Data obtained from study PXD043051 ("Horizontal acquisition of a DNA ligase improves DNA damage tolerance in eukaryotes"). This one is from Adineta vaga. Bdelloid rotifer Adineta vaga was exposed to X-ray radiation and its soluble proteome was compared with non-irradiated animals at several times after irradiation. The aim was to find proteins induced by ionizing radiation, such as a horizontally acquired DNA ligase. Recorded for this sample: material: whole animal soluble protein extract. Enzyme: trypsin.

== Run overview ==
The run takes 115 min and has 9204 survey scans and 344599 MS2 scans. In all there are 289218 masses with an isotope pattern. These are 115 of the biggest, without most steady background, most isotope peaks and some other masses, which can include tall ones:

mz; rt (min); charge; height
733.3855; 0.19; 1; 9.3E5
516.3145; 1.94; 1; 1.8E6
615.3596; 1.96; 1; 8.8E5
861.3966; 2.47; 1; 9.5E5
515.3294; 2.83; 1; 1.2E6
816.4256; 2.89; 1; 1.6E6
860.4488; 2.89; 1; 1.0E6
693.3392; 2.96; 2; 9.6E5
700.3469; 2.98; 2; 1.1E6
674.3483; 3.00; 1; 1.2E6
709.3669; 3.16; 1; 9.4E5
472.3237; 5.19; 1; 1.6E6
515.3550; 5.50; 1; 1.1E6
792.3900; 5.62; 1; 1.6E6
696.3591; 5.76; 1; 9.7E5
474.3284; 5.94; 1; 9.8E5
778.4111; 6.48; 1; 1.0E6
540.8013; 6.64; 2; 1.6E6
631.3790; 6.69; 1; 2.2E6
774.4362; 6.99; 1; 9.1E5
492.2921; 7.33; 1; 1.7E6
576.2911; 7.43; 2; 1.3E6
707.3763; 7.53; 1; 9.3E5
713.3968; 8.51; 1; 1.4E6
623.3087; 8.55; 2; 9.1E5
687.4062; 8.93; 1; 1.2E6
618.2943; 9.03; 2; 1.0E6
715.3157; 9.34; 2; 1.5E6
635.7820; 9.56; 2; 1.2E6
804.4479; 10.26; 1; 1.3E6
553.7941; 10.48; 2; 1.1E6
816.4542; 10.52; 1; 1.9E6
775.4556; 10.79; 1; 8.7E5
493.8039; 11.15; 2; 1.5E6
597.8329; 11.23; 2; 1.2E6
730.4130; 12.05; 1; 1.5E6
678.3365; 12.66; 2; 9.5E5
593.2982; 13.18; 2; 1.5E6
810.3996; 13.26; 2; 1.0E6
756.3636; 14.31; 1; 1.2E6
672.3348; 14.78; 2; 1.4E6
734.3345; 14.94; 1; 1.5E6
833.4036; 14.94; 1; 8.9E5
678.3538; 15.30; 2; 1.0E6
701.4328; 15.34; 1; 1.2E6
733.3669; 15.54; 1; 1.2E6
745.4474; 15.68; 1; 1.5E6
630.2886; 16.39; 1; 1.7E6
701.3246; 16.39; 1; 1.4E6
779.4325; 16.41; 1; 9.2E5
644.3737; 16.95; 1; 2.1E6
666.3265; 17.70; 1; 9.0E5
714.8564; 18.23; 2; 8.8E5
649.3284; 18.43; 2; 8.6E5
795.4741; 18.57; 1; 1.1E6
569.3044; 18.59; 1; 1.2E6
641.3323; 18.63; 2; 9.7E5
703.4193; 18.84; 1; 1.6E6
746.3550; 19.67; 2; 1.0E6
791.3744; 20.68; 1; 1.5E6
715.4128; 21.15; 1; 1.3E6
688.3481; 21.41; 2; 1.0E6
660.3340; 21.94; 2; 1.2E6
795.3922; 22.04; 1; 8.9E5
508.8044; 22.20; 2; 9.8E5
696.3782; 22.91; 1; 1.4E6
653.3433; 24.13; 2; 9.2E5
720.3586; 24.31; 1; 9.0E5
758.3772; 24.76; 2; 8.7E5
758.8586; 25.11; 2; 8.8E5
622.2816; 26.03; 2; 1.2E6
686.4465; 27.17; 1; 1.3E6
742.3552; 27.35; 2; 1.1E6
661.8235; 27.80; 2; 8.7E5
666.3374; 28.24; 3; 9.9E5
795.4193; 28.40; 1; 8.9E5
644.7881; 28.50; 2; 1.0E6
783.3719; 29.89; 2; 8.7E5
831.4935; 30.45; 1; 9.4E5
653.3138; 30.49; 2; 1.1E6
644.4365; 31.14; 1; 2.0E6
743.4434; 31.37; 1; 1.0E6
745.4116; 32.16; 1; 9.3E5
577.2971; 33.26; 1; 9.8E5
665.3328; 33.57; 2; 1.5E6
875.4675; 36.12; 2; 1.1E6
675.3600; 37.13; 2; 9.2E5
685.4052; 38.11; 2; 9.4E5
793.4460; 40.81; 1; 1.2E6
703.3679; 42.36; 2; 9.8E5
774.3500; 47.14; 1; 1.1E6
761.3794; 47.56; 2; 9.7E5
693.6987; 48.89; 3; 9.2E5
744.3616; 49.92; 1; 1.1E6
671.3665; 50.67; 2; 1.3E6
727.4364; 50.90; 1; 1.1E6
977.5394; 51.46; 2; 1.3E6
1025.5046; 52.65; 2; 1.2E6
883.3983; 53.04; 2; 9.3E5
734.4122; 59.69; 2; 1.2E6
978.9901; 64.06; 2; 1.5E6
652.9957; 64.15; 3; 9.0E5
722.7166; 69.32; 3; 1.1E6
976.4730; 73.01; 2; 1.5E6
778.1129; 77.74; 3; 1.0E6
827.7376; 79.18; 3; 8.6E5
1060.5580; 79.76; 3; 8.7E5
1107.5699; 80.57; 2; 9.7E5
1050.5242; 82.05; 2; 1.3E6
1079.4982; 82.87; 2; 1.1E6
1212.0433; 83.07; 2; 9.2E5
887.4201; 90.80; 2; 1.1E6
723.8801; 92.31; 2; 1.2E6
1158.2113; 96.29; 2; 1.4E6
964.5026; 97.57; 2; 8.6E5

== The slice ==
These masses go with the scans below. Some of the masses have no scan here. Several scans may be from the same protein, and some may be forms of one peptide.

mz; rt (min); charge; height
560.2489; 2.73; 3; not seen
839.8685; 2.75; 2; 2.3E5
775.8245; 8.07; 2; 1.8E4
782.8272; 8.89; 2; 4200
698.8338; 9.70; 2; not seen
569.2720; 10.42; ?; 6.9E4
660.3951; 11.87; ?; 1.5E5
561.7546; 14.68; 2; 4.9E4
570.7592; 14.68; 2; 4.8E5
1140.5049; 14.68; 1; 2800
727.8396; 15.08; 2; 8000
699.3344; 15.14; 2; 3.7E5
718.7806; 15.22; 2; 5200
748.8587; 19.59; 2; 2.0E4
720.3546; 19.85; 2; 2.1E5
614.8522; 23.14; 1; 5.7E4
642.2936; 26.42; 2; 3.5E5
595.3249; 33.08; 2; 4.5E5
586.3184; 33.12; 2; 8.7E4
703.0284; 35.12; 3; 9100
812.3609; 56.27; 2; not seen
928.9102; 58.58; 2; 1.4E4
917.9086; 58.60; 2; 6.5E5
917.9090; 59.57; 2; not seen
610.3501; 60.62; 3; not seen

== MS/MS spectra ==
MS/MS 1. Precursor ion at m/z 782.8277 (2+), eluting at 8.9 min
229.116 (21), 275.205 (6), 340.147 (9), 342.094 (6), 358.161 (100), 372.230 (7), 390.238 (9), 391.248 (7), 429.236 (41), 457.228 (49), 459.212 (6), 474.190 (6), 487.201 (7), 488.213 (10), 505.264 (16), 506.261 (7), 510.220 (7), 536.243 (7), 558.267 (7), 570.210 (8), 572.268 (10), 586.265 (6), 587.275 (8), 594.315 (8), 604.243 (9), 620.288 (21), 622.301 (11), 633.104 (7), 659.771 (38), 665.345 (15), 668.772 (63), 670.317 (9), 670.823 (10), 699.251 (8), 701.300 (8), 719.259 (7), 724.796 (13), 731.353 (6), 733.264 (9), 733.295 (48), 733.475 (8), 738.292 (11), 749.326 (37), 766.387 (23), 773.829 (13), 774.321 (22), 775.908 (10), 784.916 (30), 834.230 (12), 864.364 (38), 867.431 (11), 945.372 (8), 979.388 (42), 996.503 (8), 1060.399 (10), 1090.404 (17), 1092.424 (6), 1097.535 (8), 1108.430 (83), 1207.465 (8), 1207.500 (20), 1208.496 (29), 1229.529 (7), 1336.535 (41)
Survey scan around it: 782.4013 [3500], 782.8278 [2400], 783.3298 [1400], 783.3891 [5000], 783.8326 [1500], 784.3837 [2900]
Proposed peptides: no peptide assigned

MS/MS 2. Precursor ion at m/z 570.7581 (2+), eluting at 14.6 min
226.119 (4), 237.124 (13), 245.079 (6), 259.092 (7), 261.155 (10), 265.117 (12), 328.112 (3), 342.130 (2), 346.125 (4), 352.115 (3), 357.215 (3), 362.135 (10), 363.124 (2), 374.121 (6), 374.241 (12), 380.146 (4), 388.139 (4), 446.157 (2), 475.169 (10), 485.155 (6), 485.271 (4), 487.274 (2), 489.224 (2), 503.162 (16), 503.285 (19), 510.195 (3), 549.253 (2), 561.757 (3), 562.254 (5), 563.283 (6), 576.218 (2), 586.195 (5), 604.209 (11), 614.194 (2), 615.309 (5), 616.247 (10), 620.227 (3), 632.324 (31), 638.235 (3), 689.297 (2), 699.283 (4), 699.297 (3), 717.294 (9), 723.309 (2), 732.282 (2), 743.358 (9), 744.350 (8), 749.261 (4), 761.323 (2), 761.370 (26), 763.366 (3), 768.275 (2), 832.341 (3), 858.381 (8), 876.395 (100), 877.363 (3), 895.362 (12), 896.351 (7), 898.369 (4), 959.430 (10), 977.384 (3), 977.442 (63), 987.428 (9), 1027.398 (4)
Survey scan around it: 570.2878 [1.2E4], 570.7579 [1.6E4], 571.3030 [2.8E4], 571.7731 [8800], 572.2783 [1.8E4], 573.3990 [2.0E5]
Proposed peptides: {"YTDEEELNK": "confident"}
From: Hsp82 (B3G3X7, Adineta vaga)
Matched peaks: 237.124 a2; 245.079 internal-DE; 259.092 internal-EE; 261.155 y2; 265.117 b2; 328.112 internal-TDE-H2O; 346.125 internal-TDE; 357.215 y3-NH3; 362.135 b3-H2O; 374.121 internal-DEE; 374.241 y3; 380.146 b3; 475.169 internal-TDEE; 485.271 y4-H2O; 489.224 y8++; 503.162 internal-DEEE; 503.285 y4; 561.757 p-H2O++; 615.309 y5-NH3; 620.227 b5-H2O; 632.324 y5; 638.235 b5; 743.358 y6-H2O; 744.350 y6-NH3; 749.261 b6-H2O; 761.370 y6; 858.381 y7-H2O; 876.395 y7; 959.430 y8-H2O; 977.384 b8-NH3; 977.442 y8

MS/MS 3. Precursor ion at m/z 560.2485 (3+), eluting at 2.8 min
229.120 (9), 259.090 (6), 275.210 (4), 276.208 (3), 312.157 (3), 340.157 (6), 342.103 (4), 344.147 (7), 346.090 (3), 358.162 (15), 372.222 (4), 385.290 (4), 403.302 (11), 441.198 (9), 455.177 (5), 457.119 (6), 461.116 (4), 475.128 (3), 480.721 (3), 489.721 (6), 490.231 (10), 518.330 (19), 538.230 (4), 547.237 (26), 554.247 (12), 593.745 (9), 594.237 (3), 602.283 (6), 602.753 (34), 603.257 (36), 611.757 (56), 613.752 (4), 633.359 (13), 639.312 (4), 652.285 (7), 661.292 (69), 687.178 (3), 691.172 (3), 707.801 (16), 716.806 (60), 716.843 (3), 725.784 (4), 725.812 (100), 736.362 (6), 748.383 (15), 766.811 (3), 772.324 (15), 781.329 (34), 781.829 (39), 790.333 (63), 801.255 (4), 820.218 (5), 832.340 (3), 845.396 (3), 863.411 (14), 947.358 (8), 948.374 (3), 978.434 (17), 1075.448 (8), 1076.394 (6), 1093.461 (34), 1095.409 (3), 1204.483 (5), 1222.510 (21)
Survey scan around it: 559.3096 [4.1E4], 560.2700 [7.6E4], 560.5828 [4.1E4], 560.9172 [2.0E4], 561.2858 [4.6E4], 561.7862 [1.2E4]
Proposed peptides: {"VEEVEDDDDDDKKK": "confident"}
From: Hsp82 (B3G3X7, Adineta vaga)
Matched peaks: 229.120 b2; 259.090 internal-EE; 275.210 y2; 344.147 internal-VED; 346.090 internal-DDD; 358.162 b3; 372.222 internal-DKK; 385.290 y3-H2O; 403.302 y3; 441.198 y11+++; 461.116 internal-DDDD; 475.128 internal-EDDD; 480.721 y8-H2O++; 489.721 y8++; 518.330 y4; 538.230 y9-H2O++; 547.237 y9++; 554.247 p-H2O+++; 602.753 y10-H2O++; 603.257 y10-H2O++ M+1; 611.757 y10++; 633.359 y5; 652.285 y11-H2O++; 661.292 y11++; 716.806 y12-H2O++; 725.812 y12++; 748.383 y6; 766.811 b13++; 781.329 y13-H2O++; 781.829 y13-NH3++; 790.333 y13++; 845.396 y7-H2O; 863.411 y7; 978.434 y8; 1075.448 y9-H2O; 1093.461 y9; 1204.483 y10-H2O; 1222.510 y10

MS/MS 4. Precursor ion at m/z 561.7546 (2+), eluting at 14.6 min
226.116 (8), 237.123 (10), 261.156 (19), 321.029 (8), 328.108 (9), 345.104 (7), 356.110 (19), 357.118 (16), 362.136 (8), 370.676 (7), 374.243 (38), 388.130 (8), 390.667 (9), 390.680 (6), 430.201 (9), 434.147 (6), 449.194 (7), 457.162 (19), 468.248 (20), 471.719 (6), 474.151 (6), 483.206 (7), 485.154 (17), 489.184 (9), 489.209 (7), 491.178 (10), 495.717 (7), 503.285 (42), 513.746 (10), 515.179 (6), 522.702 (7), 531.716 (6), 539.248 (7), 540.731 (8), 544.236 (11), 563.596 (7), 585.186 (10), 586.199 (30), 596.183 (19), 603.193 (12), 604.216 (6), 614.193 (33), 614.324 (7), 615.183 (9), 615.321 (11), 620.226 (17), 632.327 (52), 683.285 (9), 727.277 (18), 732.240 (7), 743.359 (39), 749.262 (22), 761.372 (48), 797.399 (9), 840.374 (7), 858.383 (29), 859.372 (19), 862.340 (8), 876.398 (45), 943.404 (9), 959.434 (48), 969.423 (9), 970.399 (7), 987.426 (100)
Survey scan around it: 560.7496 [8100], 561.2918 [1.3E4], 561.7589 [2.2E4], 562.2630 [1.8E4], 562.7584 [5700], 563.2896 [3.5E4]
Against scan 2, this peptide measures about 18.01 Da lighter. Recurring here: scan 2's y2, y3, y4, y5, y6 and y7. Shifted by that mass: that scan's b3 to 362.136, b5 to 620.226, y8 to 959.434.
Proposed peptides: {"YT(-h2o)DEEELNK": "fairly confident"}
From: Hsp82 (B3G3X7, Adineta vaga)
Matched peaks: 261.156 y2; 362.136 b3; 374.243 y3; 491.178 b4; 503.285 y4; 614.324 y5-H2O; 620.226 b5; 632.327 y5; 743.359 y6-H2O; 749.262 b6; 761.372 y6; 858.383 y7-H2O; 859.372 y7-NH3; 862.340 b7; 876.398 y7; 959.434 y8

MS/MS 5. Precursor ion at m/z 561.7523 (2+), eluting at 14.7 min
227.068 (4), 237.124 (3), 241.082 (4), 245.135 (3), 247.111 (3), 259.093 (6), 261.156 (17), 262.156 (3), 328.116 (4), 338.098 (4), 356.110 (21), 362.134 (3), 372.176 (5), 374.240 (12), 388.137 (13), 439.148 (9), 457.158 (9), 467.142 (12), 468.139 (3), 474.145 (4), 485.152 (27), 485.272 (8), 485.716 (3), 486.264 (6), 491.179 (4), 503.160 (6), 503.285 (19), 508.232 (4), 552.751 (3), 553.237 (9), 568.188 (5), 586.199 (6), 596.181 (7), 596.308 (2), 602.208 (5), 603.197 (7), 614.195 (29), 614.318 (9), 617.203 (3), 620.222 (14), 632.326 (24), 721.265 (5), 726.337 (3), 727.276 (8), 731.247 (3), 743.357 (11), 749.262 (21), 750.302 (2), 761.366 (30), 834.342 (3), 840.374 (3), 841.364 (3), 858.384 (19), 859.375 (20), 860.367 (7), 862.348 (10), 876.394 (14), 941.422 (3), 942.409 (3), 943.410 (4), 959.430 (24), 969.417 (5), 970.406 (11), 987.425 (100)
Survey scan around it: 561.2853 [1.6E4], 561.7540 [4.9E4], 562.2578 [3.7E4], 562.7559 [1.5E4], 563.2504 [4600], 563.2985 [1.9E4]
Same precursor as scan 4 and at about the same time. A modification may sit on another residue here, which would move the fragments between the two sites. Recurring here: scan 4's b6, b7, y2, y3, y4, y5, y6 and y8.
Proposed peptides: {"YTD(-h2o)EEELNK": "tentative", "YT(-h2o)DEEELNK": "doubtful", "YTDE(-h2o)EELNK": "doubtful"}
From: Hsp82 (B3G3X7, Adineta vaga)
Matched peaks for the leading candidate: 227.068 internal-D(-h2o)E; 237.124 a2; 241.082 internal-EE-H2O; 247.111 b2-H2O; 259.093 internal-EE; 261.156 y2; 328.116 internal-TD(-h2o)E; 338.098 internal-D(-h2o)EE-H2O; 356.110 internal-D(-h2o)EE; 362.134 b3; 372.176 internal-EEL; 374.240 y3; 388.137 internal-EEE; 457.158 internal-TD(-h2o)EE; 485.152 internal-D(-h2o)EEE; 485.272 y4-H2O; 491.179 b4; 503.285 y4; 552.751 p-H2O++; 553.237 p-NH3++; 602.208 b5-H2O; 614.318 y5-H2O; 620.222 b5; 632.326 y5; 721.265 a6; 731.247 b6-H2O; 743.357 y6-H2O; 749.262 b6; 761.366 y6; 840.374 y7-H2O; 841.364 y7-NH3; 858.384 y7; 862.348 b7; 941.422 y8-H2O; 942.409 y8-NH3; 959.430 y8

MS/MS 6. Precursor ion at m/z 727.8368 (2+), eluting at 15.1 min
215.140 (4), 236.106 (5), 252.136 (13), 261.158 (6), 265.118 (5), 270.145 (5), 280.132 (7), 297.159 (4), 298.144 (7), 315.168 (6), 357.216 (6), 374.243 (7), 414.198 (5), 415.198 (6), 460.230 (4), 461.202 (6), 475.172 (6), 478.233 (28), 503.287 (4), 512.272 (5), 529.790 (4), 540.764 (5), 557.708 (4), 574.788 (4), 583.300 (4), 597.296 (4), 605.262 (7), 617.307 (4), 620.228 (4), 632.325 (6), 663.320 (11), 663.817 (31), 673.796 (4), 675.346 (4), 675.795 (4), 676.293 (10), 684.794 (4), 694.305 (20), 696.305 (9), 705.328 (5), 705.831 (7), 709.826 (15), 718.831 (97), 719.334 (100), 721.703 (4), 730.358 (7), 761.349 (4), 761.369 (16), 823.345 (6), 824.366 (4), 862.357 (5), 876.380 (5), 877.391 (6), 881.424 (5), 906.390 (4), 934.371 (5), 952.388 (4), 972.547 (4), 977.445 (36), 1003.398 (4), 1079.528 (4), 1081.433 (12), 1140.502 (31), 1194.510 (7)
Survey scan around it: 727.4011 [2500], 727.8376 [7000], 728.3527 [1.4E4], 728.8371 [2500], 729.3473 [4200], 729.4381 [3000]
Compared with scan 2, this peptide measures about 314.16 Da heavier. Recurring here: that scan's y2, y3, y4, y5, y6, y7 and y8. Moved by the same mass: scan 2's b3 to 694.305 (b5 here), b5 to 952.388 (b7 here).
Proposed peptides: {"EK(cam)YTDEEELNK": "leaning"}
From: Hsp82 (B3G3X7, Adineta vaga), if the peptide is right
Matched peaks: 261.158 y2; 265.118 internal-YT; 297.159 b2-H2O; 298.144 b2-NH3; 315.168 b2; 357.216 y3-NH3; 374.243 y3; 461.202 b3-NH3; 478.233 b3; 503.287 y4; 632.325 y5; 663.320 y10++; 676.293 b5-H2O; 694.305 b5; 718.831 p-H2O++; 719.334 p-NH3++; 761.369 y6; 823.345 b6; 876.380 y7; 934.371 b7-H2O; 952.388 b7; 977.445 y8; 1081.433 b8; 1140.502 y9; 1194.510 b9

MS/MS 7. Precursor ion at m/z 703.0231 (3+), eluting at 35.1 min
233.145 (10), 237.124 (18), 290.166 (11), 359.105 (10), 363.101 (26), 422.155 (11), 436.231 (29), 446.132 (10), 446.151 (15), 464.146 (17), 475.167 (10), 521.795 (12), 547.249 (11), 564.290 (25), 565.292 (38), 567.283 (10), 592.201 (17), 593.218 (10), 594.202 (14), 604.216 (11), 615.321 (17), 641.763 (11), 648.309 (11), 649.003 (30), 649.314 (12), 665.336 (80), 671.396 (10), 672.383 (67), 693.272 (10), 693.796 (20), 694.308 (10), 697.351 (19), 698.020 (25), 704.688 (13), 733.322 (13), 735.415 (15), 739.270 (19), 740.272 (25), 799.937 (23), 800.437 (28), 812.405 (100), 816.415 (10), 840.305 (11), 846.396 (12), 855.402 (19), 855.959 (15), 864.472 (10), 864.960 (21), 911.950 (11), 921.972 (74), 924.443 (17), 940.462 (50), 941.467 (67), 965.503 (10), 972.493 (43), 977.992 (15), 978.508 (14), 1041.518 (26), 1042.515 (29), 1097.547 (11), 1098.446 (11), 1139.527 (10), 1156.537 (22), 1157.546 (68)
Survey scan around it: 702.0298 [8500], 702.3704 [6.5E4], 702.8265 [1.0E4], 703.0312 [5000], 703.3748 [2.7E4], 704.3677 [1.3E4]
Proposed peptides: {"YTDEEELNK(cam)QKPIWTR": "doubtful", "YTDEEELNKQK(cam)PIWTR": "doubtful"}
From: Hsp82 (B3G3X7, Adineta vaga), if the peptide is right
Matched peaks for the leading candidate: 237.124 a2; 672.383 y5; 697.351 p-NH3+++; 735.415 y11++; 799.937 y12++; 800.437 y12++ M+1; 921.972 y14++; 972.493 y15++

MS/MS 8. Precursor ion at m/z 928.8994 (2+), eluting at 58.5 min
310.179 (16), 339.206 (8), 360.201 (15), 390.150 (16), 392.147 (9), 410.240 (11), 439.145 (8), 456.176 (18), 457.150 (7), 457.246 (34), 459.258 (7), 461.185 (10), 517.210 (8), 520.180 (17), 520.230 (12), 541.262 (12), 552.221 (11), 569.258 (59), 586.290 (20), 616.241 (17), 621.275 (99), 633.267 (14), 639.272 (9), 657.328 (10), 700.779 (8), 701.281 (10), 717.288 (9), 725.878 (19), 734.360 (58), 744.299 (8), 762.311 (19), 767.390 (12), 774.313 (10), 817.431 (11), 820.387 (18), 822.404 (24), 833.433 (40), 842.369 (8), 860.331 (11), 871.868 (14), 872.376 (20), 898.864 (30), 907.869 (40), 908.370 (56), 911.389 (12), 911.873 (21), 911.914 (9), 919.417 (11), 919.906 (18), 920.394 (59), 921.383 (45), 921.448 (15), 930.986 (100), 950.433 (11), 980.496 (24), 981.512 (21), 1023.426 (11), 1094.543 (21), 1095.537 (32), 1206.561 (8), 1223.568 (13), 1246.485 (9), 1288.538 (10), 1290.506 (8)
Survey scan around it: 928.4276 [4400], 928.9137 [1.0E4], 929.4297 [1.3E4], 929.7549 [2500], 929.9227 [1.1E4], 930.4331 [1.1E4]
Proposed peptides: {"NPEDISTEEYAEFYK + a sodium ion in place of a proton (+21.982 Da) (site open)": "fairly confident"}
From: Hsp82 (B3G3X7, Adineta vaga)
Matched peaks: 310.179 y2; 439.145 b4-NH3; 456.176 b4; 457.246 y3; 541.262 a5; 569.258 b5; 586.290 y4; 639.272 b6-NH3; 657.328 y5; 820.387 y6; 871.868 y14++; 872.376 y14++ M+1; 908.370 b8; 919.906 p-H2O++; 920.394 p-NH3++; 1288.538 y10

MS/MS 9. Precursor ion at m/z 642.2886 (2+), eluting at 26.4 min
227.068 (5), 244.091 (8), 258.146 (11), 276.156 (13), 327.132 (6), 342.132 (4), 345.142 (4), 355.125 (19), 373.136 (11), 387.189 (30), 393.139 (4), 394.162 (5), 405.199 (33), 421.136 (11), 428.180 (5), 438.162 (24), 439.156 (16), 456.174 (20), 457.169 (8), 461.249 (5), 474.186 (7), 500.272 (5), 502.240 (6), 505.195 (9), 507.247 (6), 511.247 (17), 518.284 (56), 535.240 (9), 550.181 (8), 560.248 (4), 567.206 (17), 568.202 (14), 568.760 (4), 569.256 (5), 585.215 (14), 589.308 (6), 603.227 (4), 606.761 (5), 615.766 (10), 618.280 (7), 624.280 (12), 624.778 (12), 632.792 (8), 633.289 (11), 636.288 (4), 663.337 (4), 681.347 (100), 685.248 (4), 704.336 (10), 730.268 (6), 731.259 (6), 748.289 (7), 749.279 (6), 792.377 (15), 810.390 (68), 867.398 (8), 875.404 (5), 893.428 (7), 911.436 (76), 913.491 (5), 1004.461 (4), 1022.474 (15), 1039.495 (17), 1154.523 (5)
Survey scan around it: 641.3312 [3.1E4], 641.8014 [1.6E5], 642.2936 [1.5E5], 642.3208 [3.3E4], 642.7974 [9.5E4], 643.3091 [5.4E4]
Proposed peptides: {"EDQTEYLEEK": "confident"}
From: Hsp82 (B3G3X7, Adineta vaga)
Matched peaks: 227.068 b2-H2O; 244.091 internal-DQ; 258.146 y2-H2O; 276.156 y2; 345.142 a3; 355.125 b3-H2O; 373.136 b3; 387.189 y3-H2O; 394.162 internal-TEY; 405.199 y3; 456.174 b4-H2O; 474.186 b4; 500.272 y4-H2O; 507.247 internal-TEYL; 511.247 y8-H2O++; 518.284 y4; 535.240 internal-EYLE; 568.760 y9-H2O++; 569.256 y9-NH3++; 585.215 b5-H2O; 603.227 b5; 663.337 y5-H2O; 681.347 y5; 792.377 y6-H2O; 810.390 y6; 893.428 y7-H2O; 911.436 y7; 1022.474 y8-NH3; 1039.495 y8; 1154.523 y9
Probable second peptide in the scan: QTWYDQTANR (2+, m/z 641.80): 461.249 y4; 589.308 y5; 704.336 y6; 867.398 y7

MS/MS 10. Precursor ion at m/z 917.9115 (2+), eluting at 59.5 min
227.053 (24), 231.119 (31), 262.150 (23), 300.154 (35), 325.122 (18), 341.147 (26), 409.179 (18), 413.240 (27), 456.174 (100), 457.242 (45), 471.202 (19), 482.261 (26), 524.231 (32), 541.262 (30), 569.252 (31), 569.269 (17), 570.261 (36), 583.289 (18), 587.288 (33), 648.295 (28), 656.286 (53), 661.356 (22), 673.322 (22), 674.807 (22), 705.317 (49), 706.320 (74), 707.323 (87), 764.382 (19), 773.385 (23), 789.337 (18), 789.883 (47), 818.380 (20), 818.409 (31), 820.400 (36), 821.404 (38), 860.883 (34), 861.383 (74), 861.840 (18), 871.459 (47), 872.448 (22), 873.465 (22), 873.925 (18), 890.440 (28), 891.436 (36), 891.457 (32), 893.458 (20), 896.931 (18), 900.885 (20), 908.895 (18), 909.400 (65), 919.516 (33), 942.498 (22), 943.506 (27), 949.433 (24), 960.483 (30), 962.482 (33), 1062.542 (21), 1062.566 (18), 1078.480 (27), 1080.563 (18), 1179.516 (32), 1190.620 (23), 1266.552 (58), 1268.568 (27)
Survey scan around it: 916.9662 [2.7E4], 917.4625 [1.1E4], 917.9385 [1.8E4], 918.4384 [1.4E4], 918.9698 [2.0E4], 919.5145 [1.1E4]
Relative to scan 8, this peptide measures about 21.98 Da lighter. The peaks in common include scan 8's b4, b5, y3 and y6. Moved by the same mass, divided by the ion's charge: scan 8's y10 to 1266.552, y14++ to 860.883.
Proposed peptides: {"NPEDISTEEYAEFYK": "confident"}
From: Hsp82 (B3G3X7, Adineta vaga)
Matched peaks: 341.147 b3; 456.174 b4; 457.242 y3; 541.262 a5; 569.252 b5; 656.286 b6; 820.400 y6; 821.404 y6 M+1; 860.883 y14++; 908.895 p-H2O++; 909.400 p-NH3++; 949.433 y7; 1078.480 y8; 1179.516 y9; 1266.552 y10

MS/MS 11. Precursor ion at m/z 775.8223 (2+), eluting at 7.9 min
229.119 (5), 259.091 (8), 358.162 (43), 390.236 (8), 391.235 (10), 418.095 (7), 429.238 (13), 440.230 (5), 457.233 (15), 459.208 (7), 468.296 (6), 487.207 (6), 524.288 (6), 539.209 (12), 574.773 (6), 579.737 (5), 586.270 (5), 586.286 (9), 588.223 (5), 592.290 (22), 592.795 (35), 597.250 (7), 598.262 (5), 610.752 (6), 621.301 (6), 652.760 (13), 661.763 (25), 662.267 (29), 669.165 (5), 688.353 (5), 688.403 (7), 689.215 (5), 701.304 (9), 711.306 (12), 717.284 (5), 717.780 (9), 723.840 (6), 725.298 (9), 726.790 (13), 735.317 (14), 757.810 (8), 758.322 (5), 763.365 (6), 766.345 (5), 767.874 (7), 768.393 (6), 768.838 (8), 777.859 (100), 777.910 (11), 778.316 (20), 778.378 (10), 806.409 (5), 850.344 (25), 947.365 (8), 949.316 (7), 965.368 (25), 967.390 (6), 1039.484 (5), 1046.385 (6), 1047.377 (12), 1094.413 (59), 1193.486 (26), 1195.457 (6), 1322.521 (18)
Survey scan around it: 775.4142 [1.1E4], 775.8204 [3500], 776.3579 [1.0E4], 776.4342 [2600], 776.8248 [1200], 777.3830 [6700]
Compared with scan 3, this peptide measures about 128.09 Da lighter. Recurring here: scan 3's b2 and b3. Shifted by that mass: scan 3's y4 to 390.236 (y3 here), y7 to 735.317 (y6 here), y8 to 850.344 (y7 here), y9 to 965.368 (y8 here), y10 to 1094.413 (y9 here).
Proposed peptides: {"VEEVEDDDDDDKK": "confident"}
From: Hsp82 (B3G3X7, Adineta vaga)
Matched peaks: 229.119 b2; 358.162 b3; 390.236 y3; 429.238 a4; 457.233 b4; 487.207 internal-EEVE; 586.270 b5; 597.250 y10++; 652.760 y11-H2O++; 661.763 y11++; 662.267 y11++ M+1; 701.304 b6; 717.284 y12-H2O++; 717.780 y12-NH3++; 735.317 y6; 850.344 y7; 947.365 y8-H2O; 965.368 y8; 1046.385 b9; 1094.413 y9; 1193.486 y10; 1322.521 y11

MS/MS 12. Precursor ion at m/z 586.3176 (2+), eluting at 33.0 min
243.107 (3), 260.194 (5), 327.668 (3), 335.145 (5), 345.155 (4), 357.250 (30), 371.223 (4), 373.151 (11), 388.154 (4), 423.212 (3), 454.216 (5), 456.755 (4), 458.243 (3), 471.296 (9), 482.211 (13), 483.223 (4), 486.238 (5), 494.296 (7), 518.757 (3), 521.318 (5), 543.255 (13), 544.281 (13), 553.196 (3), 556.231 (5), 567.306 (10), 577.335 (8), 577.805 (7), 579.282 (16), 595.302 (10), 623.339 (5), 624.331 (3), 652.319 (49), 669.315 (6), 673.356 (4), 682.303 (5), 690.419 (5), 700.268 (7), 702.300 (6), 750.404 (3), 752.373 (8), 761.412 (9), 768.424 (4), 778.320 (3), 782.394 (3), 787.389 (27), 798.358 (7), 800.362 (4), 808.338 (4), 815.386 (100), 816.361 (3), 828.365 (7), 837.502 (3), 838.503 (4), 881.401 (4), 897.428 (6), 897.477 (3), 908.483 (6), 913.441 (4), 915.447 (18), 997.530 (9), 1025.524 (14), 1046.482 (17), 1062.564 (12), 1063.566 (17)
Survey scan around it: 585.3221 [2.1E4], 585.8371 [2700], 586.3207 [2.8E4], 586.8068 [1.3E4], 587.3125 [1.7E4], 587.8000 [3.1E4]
Proposed peptides: {"HS(-h2o)QFIGYPIK": "fairly confident"}
From: Hsp82 (B3G3X7, Adineta vaga)
Matched peaks: 260.194 y2; 335.145 b3; 345.155 internal-S(-h2o)QF; 357.250 y3; 458.243 internal-S(-h2o)QFI; 482.211 b4; 567.306 a5; 577.335 y5; 577.805 p-NH3++; 595.302 b5; 652.319 b6; 690.419 y6; 787.389 a7; 798.358 b7-NH3; 815.386 b7; 837.502 y7; 997.530 a9; 1025.524 b9

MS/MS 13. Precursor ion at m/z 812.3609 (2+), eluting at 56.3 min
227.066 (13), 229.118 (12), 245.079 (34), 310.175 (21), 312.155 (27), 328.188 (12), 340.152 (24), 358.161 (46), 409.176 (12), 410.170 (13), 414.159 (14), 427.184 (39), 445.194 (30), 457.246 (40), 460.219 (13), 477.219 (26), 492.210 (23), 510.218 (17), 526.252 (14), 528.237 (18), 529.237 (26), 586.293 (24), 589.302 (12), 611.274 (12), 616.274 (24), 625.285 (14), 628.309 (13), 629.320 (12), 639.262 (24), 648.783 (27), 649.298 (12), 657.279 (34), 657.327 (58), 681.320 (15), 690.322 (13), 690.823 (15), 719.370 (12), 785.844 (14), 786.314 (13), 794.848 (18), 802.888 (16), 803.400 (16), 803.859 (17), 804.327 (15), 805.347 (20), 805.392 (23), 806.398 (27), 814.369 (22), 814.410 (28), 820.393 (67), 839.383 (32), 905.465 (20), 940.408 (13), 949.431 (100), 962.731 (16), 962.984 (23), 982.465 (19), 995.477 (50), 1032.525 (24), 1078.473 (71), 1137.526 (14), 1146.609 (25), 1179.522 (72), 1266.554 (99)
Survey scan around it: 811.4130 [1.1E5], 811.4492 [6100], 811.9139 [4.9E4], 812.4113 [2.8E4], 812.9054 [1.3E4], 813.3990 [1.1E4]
Against scan 10, the neutral mass is about 211.10 Da lighter. Recurring here: that scan's y3, y6, y7, y8, y9 and y10. Shifted by that mass: that scan's b4 to 245.079 (b2 here), b5 to 358.161 (b3 here), b6 to 445.194 (b4 here).
Proposed peptides: {"EDISTEEYAEFYK": "confident"}
From: Hsp82 (B3G3X7, Adineta vaga)
Matched peaks: 227.066 b2-H2O; 229.118 internal-DI; 245.079 b2; 310.175 y2; 340.152 b3-H2O; 358.161 b3; 427.184 b4-H2O; 445.194 b4; 457.246 y3; 586.293 y4; 657.279 b6-H2O; 657.327 y5; 681.320 y11-H2O++; 690.322 y11++; 690.823 y11++ M+1; 786.314 b7-H2O; 804.327 b7; 820.393 y6; 949.431 y7; 1078.473 y8; 1179.522 y9; 1266.554 y10

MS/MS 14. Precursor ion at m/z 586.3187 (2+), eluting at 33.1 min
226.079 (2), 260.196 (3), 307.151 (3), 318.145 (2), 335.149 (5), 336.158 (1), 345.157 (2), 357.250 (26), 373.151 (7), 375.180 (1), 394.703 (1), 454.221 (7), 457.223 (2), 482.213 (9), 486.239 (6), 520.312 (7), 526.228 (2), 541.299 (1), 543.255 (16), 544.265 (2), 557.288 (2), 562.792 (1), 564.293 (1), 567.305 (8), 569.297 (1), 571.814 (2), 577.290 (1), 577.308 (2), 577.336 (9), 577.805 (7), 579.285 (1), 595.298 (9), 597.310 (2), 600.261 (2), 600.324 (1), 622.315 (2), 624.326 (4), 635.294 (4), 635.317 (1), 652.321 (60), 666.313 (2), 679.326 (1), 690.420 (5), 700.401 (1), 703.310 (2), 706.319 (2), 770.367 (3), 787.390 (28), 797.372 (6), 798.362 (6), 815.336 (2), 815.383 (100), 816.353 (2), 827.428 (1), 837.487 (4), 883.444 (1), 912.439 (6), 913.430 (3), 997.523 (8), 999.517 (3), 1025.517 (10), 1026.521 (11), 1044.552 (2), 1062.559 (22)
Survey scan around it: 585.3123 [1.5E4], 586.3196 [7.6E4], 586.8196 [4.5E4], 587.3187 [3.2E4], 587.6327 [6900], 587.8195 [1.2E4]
The same precursor as scan 12 and at about the same time. The peaks in common include scan 12's b6, b7, b9, y2, y3, y5, y6 and y7.
Proposed peptides: {"HS(-h2o)QFIGYPIK": "fairly confident"}
From: Hsp82 (B3G3X7, Adineta vaga)
Matched peaks: 260.196 y2; 307.151 a3; 318.145 internal-GYP; 335.149 b3; 345.157 internal-S(-h2o)QF; 357.250 y3; 454.221 a4; 482.213 b4; 520.312 y4; 567.305 a5; 577.290 b5-H2O; 577.308 p-H2O++; 577.336 y5; 577.805 p-NH3++; 595.298 b5; 624.326 a6; 635.294 b6-NH3; 652.321 b6; 690.420 y6; 787.390 a7; 797.372 b7-H2O; 798.362 b7-NH3; 815.383 b7; 837.487 y7; 912.439 b8; 997.523 a9; 1025.517 b9; 1026.521 b9 M+1

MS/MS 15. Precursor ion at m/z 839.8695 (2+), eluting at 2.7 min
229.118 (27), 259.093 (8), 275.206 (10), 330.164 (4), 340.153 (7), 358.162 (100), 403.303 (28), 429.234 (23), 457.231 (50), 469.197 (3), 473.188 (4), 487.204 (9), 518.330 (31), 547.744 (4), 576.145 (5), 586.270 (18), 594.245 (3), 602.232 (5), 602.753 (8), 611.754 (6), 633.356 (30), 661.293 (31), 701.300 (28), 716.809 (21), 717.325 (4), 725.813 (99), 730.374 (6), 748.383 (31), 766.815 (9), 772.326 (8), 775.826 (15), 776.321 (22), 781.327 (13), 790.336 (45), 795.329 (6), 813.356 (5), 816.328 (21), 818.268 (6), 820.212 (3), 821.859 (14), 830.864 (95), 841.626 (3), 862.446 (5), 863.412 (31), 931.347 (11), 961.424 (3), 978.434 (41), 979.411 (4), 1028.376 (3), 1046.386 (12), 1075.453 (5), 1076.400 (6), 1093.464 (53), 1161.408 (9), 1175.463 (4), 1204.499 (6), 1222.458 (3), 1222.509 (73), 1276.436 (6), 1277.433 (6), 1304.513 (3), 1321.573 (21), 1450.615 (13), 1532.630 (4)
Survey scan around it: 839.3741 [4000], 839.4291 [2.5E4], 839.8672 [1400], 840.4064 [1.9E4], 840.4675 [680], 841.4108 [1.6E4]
The same neutral mass as scan 3, at another charge and at about the same time. Recurring here: that scan's y7, y8, y9, y10, y10++, y11++, y12++ and y13++.
Proposed peptides: {"VEEVEDDDDDDKKK": "confident"}
From: Hsp82 (B3G3X7, Adineta vaga)
Matched peaks: 229.118 b2; 259.093 internal-EE; 275.206 y2; 330.164 a3; 340.153 b3-H2O; 358.162 b3; 403.303 y3; 429.234 a4; 457.231 b4; 473.188 internal-EVED; 487.204 internal-EEVE; 518.330 y4; 586.270 b5; 602.753 y10-H2O++; 611.754 y10++; 633.356 y5; 661.293 y11++; 701.300 b6; 716.809 y12-H2O++; 725.813 y12++; 730.374 y6-H2O; 748.383 y6; 766.815 b13++; 781.327 y13-H2O++; 790.336 y13++; 816.328 b7; 830.864 p-H2O++; 863.412 y7; 931.347 b8; 961.424 y8-NH3; 978.434 y8; 1028.376 b9-H2O; 1046.386 b9; 1075.453 y9-H2O; 1093.464 y9; 1161.408 b10; 1204.499 y10-H2O; 1222.509 y10; 1276.436 b11; 1277.433 b11 M+1; 1321.573 y11; 1450.615 y12; 1532.630 b13

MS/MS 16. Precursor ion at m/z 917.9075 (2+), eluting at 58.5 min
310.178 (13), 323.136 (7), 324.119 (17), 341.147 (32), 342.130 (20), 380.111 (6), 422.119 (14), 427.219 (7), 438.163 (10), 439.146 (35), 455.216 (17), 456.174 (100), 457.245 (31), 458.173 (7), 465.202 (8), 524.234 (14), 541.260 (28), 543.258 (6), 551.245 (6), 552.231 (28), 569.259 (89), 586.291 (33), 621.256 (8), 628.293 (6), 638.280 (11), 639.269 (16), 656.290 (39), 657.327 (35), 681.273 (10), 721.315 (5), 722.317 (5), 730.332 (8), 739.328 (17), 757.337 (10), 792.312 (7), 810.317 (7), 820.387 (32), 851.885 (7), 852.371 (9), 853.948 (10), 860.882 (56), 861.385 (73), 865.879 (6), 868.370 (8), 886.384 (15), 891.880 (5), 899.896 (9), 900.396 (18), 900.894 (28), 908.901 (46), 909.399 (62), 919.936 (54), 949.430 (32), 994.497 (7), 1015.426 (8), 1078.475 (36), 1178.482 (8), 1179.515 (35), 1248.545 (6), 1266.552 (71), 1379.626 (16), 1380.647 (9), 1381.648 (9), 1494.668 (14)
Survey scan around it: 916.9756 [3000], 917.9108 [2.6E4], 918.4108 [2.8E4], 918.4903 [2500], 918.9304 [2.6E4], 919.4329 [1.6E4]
The same precursor as scan 10. Shared peaks include that scan's b6, y3, y6, y7, y8, y9, y10 and y14++.
Proposed peptides: {"NPEDISTEEYAEFYK": "confident"}
From: Hsp82 (B3G3X7, Adineta vaga)
Matched peaks: 310.178 y2; 323.136 b3-H2O; 324.119 b3-NH3; 341.147 b3; 342.130 internal-PED; 438.163 b4-H2O; 439.146 b4-NH3; 455.216 internal-PEDI; 456.174 b4; 457.245 y3; 541.260 a5; 551.245 b5-H2O; 552.231 b5-NH3; 569.259 b5; 586.291 y4; 628.293 a6; 638.280 b6-H2O; 639.269 b6-NH3; 656.290 b6; 657.327 y5; 739.328 b7-H2O; 757.337 b7; 820.387 y6; 851.885 y14-H2O++; 852.371 y14-NH3++; 860.882 y14++; 861.385 y14++ M+1; 868.370 b8-H2O; 886.384 b8; 908.901 p-H2O++; 909.399 p-NH3++; 949.430 y7; 1015.426 b9; 1078.475 y8; 1178.482 b10; 1179.515 y9; 1248.545 y10-H2O; 1266.552 y10; 1379.626 y11; 1494.668 y12

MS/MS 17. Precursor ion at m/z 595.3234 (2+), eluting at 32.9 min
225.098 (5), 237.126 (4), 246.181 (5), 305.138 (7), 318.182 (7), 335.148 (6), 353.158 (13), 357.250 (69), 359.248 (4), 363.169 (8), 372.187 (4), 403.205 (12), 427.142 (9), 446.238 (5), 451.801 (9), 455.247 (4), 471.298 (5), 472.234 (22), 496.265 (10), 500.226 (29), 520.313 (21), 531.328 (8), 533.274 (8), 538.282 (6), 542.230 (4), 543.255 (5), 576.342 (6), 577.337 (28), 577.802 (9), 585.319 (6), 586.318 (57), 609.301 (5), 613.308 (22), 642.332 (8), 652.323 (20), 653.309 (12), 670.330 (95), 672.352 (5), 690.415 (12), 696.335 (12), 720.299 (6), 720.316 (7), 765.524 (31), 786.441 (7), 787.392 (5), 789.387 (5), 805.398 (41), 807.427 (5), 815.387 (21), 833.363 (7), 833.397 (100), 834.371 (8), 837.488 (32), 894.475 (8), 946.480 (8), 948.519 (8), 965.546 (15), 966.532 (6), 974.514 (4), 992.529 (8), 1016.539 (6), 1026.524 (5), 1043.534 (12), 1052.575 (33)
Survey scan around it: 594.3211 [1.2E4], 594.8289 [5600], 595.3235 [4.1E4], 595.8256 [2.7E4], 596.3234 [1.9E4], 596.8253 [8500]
Compared with scan 14, this peptide measures about 18.01 Da heavier. Shared peaks include scan 14's y3, y4, y5, y6 and y7. Moved by the same mass: scan 14's b3 to 353.158, b4 to 500.226, b5 to 613.308, b6 to 670.330, b7 to 833.397.
Proposed peptides: {"HSQFIGYPIK": "confident"}
From: Hsp82 (B3G3X7, Adineta vaga)
Matched peaks: 225.098 b2; 318.182 internal-FIG; 335.148 b3-H2O; 353.158 b3; 357.250 y3; 363.169 internal-SQF; 446.238 internal-QFIG; 472.234 a4; 500.226 b4; 520.313 y4; 577.337 y5; 585.319 a5; 586.318 p-H2O++; 613.308 b5; 642.332 a6; 652.323 b6-H2O; 653.309 b6-NH3; 670.330 b6; 690.415 y6; 805.398 a7; 815.387 b7-H2O; 833.397 b7; 837.488 y7; 948.519 y8-NH3; 965.546 y8; 1043.534 b9; 1052.575 y9

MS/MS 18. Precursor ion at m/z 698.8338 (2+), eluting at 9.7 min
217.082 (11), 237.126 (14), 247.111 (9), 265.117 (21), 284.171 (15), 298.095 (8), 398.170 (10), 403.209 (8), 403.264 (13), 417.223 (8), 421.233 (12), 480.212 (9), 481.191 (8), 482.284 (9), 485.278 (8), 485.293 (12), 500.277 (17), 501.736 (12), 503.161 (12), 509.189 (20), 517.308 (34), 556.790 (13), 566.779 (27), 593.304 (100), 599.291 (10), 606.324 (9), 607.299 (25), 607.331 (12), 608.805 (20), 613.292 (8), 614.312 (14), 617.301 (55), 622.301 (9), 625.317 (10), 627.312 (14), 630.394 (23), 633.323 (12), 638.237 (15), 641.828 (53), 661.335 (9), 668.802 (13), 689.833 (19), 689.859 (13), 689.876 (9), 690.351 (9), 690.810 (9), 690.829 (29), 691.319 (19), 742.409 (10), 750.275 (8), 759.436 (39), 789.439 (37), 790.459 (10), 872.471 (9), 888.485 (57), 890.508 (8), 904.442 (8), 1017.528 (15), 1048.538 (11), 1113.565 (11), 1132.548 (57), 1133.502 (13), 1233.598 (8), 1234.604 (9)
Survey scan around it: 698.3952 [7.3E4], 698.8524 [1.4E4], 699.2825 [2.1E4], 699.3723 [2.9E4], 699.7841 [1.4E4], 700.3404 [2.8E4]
Relative to scan 2, the neutral mass is about 256.15 Da heavier. The peaks in common include scan 2's b2 and b5. Moved by the same mass: that scan's y2 to 517.308 (y4 here), y3 to 630.394 (y5 here), y4 to 759.436 (y6 here), y5 to 888.485 (y7 here), y6 to 1017.528 (y8 here).
Proposed peptides: {"YTDEEELNKQK": "confident"}
From: Hsp82 (B3G3X7, Adineta vaga)
Matched peaks: 237.126 a2; 247.111 b2-H2O; 265.117 b2; 403.264 y3; 481.191 a4; 500.277 y4-NH3; 503.161 internal-DEEE; 509.189 b4; 517.308 y4; 566.779 y9++; 617.301 y10++; 630.394 y5; 638.237 b5; 689.833 p-H2O++; 742.409 y6-NH3; 759.436 y6; 888.485 y7; 1017.528 y8; 1132.548 y9; 1233.598 y10; 1234.604 y10 M+1

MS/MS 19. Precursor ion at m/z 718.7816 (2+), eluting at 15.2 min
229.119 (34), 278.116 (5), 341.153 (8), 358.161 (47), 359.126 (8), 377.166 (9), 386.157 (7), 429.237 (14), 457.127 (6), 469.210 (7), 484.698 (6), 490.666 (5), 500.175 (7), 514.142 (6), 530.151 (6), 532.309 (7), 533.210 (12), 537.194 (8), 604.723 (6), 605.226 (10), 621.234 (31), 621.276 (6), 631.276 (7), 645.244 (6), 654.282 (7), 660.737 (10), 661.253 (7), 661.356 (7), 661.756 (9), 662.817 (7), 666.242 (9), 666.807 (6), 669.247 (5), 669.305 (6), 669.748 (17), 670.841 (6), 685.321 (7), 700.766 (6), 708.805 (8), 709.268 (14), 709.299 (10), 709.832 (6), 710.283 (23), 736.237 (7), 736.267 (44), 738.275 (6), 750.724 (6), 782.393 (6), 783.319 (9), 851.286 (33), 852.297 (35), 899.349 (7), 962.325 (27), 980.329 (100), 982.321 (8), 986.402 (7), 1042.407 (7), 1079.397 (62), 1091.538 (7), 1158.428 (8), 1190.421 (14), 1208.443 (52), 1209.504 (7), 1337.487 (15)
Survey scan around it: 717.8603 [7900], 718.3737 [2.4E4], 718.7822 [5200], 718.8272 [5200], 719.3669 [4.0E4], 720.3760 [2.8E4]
Proposed peptides: unidentified

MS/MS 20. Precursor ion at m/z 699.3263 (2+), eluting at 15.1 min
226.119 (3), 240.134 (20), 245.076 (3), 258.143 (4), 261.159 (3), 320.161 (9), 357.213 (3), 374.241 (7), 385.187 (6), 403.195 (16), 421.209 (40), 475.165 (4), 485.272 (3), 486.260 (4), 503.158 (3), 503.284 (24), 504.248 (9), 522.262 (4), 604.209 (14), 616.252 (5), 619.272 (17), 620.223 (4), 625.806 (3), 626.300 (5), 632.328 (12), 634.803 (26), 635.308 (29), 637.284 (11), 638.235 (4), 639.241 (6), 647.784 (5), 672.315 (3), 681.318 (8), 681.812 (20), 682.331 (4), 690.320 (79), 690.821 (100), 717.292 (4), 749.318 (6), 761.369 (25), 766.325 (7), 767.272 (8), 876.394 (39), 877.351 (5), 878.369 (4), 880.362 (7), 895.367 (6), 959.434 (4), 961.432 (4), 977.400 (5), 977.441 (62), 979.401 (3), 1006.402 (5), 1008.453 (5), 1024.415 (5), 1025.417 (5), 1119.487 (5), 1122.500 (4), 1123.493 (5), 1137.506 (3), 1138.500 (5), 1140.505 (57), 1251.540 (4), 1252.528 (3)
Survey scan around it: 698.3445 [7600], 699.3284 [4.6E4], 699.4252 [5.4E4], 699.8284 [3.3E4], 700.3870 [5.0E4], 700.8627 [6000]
Compared with scan 2, this peptide measures about 257.14 Da heavier. The peaks in common include scan 2's y2, y3, y4, y5, y6, y7 and y8. Shifted by that mass: scan 2's b2 to 522.262 (b4 here), b3 to 637.284 (b5 here), b5 to 895.367 (b7 here).
Proposed peptides: {"EKYTDEEELNK": "confident"}
From: Hsp82 (B3G3X7, Adineta vaga)
Matched peaks: 240.134 b2-H2O; 245.076 internal-DE; 258.143 b2; 261.159 y2; 357.213 y3-NH3; 374.241 y3; 403.195 b3-H2O; 421.209 b3; 475.165 internal-TDEE; 485.272 y4-H2O; 486.260 y4-NH3; 503.284 y4; 504.248 b4-H2O; 522.262 b4; 619.272 b5-H2O; 625.806 y10-H2O++; 626.300 y10-NH3++; 632.328 y5; 634.803 y10++; 635.308 y10++ M+1; 637.284 b5; 690.320 p-H2O++; 690.821 p-NH3++; 761.369 y6; 766.325 b6; 876.394 y7; 877.351 b7-H2O; 895.367 b7; 959.434 y8-H2O; 977.441 y8; 1006.402 b8-H2O; 1024.415 b8; 1025.417 b8 M+1; 1119.487 b9-H2O; 1122.500 y9-H2O; 1123.493 y9-NH3; 1137.506 b9; 1140.505 y9; 1251.540 b10

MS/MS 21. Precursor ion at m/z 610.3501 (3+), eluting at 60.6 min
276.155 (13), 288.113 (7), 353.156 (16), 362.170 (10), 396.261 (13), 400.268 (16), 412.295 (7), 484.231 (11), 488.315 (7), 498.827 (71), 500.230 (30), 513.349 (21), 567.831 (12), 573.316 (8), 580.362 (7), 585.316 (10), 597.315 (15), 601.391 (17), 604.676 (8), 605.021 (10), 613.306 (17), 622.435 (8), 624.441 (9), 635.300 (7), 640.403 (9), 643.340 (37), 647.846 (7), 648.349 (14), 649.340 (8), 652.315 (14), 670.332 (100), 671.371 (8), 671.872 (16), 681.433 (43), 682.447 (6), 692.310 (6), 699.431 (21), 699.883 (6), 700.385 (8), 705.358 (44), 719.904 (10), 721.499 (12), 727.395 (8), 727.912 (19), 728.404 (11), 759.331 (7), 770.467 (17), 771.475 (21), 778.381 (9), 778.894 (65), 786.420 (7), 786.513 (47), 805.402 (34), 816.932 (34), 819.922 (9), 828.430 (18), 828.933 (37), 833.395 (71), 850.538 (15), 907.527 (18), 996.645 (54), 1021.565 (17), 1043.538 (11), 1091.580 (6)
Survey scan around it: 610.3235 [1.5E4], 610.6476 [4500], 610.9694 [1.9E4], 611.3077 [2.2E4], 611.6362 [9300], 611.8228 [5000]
Relative to scan 17, the neutral mass is about 639.40 Da heavier. Recurring here: that scan's b3, b4, b5, b6, b7 and b9. Shifted by that mass: scan 17's y3 to 996.645 (y8 here).
Proposed peptides: {"HSQFIGYPIK(cam)LLVEK": "fairly confident"}
From: Hsp82 (B3G3X7, Adineta vaga)
Matched peaks: 276.155 y2; 353.156 b3; 396.261 internal-PIK(cam); 412.295 internal-IK(cam)L; 488.315 y4; 498.827 y8++; 500.230 b4; 580.362 y9++; 585.316 a5; 601.391 y5; 604.676 p-NH3+++; 613.306 b5; 652.315 b6-H2O; 670.332 b6; 671.371 b11++; 721.499 internal-PIK(cam)LLV; 727.912 b12++; 786.513 y6; 805.402 a7; 833.395 b7; 996.645 y8; 1043.538 b9

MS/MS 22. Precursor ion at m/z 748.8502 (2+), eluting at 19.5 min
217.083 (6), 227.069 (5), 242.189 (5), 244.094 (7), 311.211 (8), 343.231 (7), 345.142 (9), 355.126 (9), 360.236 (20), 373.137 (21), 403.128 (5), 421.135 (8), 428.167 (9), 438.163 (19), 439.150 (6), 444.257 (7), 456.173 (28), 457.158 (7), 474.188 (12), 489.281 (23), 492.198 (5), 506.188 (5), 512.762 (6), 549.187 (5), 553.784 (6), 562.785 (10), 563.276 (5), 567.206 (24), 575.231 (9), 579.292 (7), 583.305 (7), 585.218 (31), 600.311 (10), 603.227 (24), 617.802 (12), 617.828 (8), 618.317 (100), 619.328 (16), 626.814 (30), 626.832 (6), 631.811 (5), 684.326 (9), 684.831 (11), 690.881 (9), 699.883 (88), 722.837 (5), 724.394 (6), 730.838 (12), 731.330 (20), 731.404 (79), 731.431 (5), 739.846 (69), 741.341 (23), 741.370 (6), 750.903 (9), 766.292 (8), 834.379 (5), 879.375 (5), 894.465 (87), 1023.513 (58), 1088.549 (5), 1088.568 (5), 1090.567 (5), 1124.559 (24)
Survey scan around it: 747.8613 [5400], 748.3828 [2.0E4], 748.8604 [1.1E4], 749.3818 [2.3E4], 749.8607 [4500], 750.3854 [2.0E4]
Relative to scan 9, the neutral mass is about 213.12 Da heavier. Recurring here: scan 9's b3, b4 and b5. Shifted by that mass: scan 9's y2 to 489.281 (y3 here), y3 to 618.317 (y4 here), y4 to 731.404 (y5 here), y5 to 894.465 (y6 here), y6 to 1023.513 (y7 here).
Proposed peptides: {"EDQTEYLEEK(cam)R": "leaning"}
From: Hsp82 (B3G3X7, Adineta vaga), if the peptide is right
Matched peaks: 217.083 a2; 227.069 b2-H2O; 244.094 internal-DQ; 345.142 a3; 355.126 b3-H2O; 360.236 y2; 373.137 b3; 456.173 b4-H2O; 457.158 b4-NH3; 474.188 b4; 489.281 y3; 553.784 y8-H2O++; 562.785 y8++; 575.231 a5; 585.218 b5-H2O; 600.311 y4-H2O; 603.227 b5; 617.802 y9-H2O++; 618.317 y4; 626.814 y9++; 684.326 y10++; 684.831 y10++ M+1; 731.404 y5; 739.846 p-H2O++; 766.292 b6; 879.375 b7; 894.465 y6; 1023.513 y7; 1124.559 y8

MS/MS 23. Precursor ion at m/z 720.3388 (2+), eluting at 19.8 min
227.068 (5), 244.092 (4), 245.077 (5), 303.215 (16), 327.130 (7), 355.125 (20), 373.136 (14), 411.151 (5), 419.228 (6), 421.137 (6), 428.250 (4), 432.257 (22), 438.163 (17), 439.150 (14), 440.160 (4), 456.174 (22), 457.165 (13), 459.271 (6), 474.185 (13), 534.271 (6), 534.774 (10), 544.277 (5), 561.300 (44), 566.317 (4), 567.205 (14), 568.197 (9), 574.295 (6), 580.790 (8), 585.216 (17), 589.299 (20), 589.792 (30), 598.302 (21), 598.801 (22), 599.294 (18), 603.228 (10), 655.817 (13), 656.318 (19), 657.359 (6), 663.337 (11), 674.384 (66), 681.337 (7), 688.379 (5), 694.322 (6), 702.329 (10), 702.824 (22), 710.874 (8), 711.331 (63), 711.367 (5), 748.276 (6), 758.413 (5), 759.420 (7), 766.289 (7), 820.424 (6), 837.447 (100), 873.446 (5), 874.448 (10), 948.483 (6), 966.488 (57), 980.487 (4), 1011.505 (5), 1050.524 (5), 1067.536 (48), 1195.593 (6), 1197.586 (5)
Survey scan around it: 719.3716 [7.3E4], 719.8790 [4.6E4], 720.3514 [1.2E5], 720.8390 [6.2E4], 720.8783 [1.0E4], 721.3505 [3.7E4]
Compared with scan 9, the neutral mass is about 156.10 Da heavier. Recurring here: scan 9's b3, b4 and b5. Shifted by that mass: scan 9's y2 to 432.257 (y3 here), y3 to 561.300 (y4 here), y4 to 674.384 (y5 here), y5 to 837.447 (y6 here), y6 to 966.488 (y7 here).
Proposed peptides: {"EDQTEYLEEKR": "confident"}
From: Hsp82 (B3G3X7, Adineta vaga)
Matched peaks: 227.068 b2-H2O; 244.092 internal-DQ; 245.077 b2; 303.215 y2; 355.125 b3-H2O; 373.136 b3; 419.228 y6++; 432.257 y3; 456.174 b4-H2O; 474.185 b4; 534.271 y8++; 544.277 y4-NH3; 561.300 y4; 585.216 b5-H2O; 589.299 y9-H2O++; 589.792 y9-NH3++; 598.302 y9++; 598.801 y9++ M+1; 603.228 b5; 655.817 y10++; 656.318 y10++ M+1; 657.359 y5-NH3; 674.384 y5; 711.331 p-H2O++; 748.276 b6-H2O; 766.289 b6; 820.424 y6-NH3; 837.447 y6; 948.483 y7-H2O; 966.488 y7; 1067.536 y8; 1195.593 y9
Probable second peptide in the scan: LKADHDALDVANR (2+, m/z 719.38): 428.250 b4; 459.271 y4; 574.295 y5; 758.413 y7; 873.446 y8

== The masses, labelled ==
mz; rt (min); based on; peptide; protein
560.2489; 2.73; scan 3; VEEVEDDDDDDKKK; Hsp82 (B3G3X7)
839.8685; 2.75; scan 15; VEEVEDDDDDDKKK; Hsp82 (B3G3X7)
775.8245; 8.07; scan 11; VEEVEDDDDDDKK; Hsp82 (B3G3X7)
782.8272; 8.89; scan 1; unassigned; -
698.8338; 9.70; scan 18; YTDEEELNKQK; Hsp82 (B3G3X7)
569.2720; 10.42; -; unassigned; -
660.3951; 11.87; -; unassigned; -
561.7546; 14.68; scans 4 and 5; YT(-h2o)DEEELNK; Hsp82 (B3G3X7)
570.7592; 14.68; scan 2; YTDEEELNK; Hsp82 (B3G3X7)
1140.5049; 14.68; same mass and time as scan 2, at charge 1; YTDEEELNK; Hsp82 (B3G3X7)
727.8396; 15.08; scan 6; EK(cam)YTDEEELNK (uncertain); Hsp82 (B3G3X7), if the peptide is right
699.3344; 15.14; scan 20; EKYTDEEELNK; Hsp82 (B3G3X7)
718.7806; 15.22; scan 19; unassigned; -
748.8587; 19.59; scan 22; EDQTEYLEEK(cam)R (uncertain); Hsp82 (B3G3X7), if the peptide is right
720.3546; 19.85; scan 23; EDQTEYLEEKR; Hsp82 (B3G3X7)
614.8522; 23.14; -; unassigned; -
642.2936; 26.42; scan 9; EDQTEYLEEK; Hsp82 (B3G3X7)
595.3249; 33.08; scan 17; HSQFIGYPIK; Hsp82 (B3G3X7)
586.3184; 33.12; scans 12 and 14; HS(-h2o)QFIGYPIK; Hsp82 (B3G3X7)
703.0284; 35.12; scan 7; YTDEEELNK(cam)QKPIWTR (only a guess); Hsp82 (B3G3X7), if the peptide is right
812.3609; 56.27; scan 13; EDISTEEYAEFYK; Hsp82 (B3G3X7)
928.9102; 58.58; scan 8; NPEDISTEEYAEFYK plus a sodium ion in place of a proton (+21.982 Da), site not determined; Hsp82 (B3G3X7)
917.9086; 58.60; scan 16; NPEDISTEEYAEFYK; Hsp82 (B3G3X7)
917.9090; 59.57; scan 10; NPEDISTEEYAEFYK; Hsp82 (B3G3X7)
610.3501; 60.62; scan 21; HSQFIGYPIK(cam)LLVEK; Hsp82 (B3G3X7)

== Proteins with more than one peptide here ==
- Scans 2, 3, 4, 5, 8, 9, 10, 11, 12, 13, 14, 15, 16, 17, 18, 20, 21 and 23: 11 peptides of Hsp82 (B3G3X7, Adineta vaga). These scans cover residues 188-198, 206-220, 251-264, 276-288 and 294-308 of its 734 residues. Scans 6, 7 and 22 may belong here too.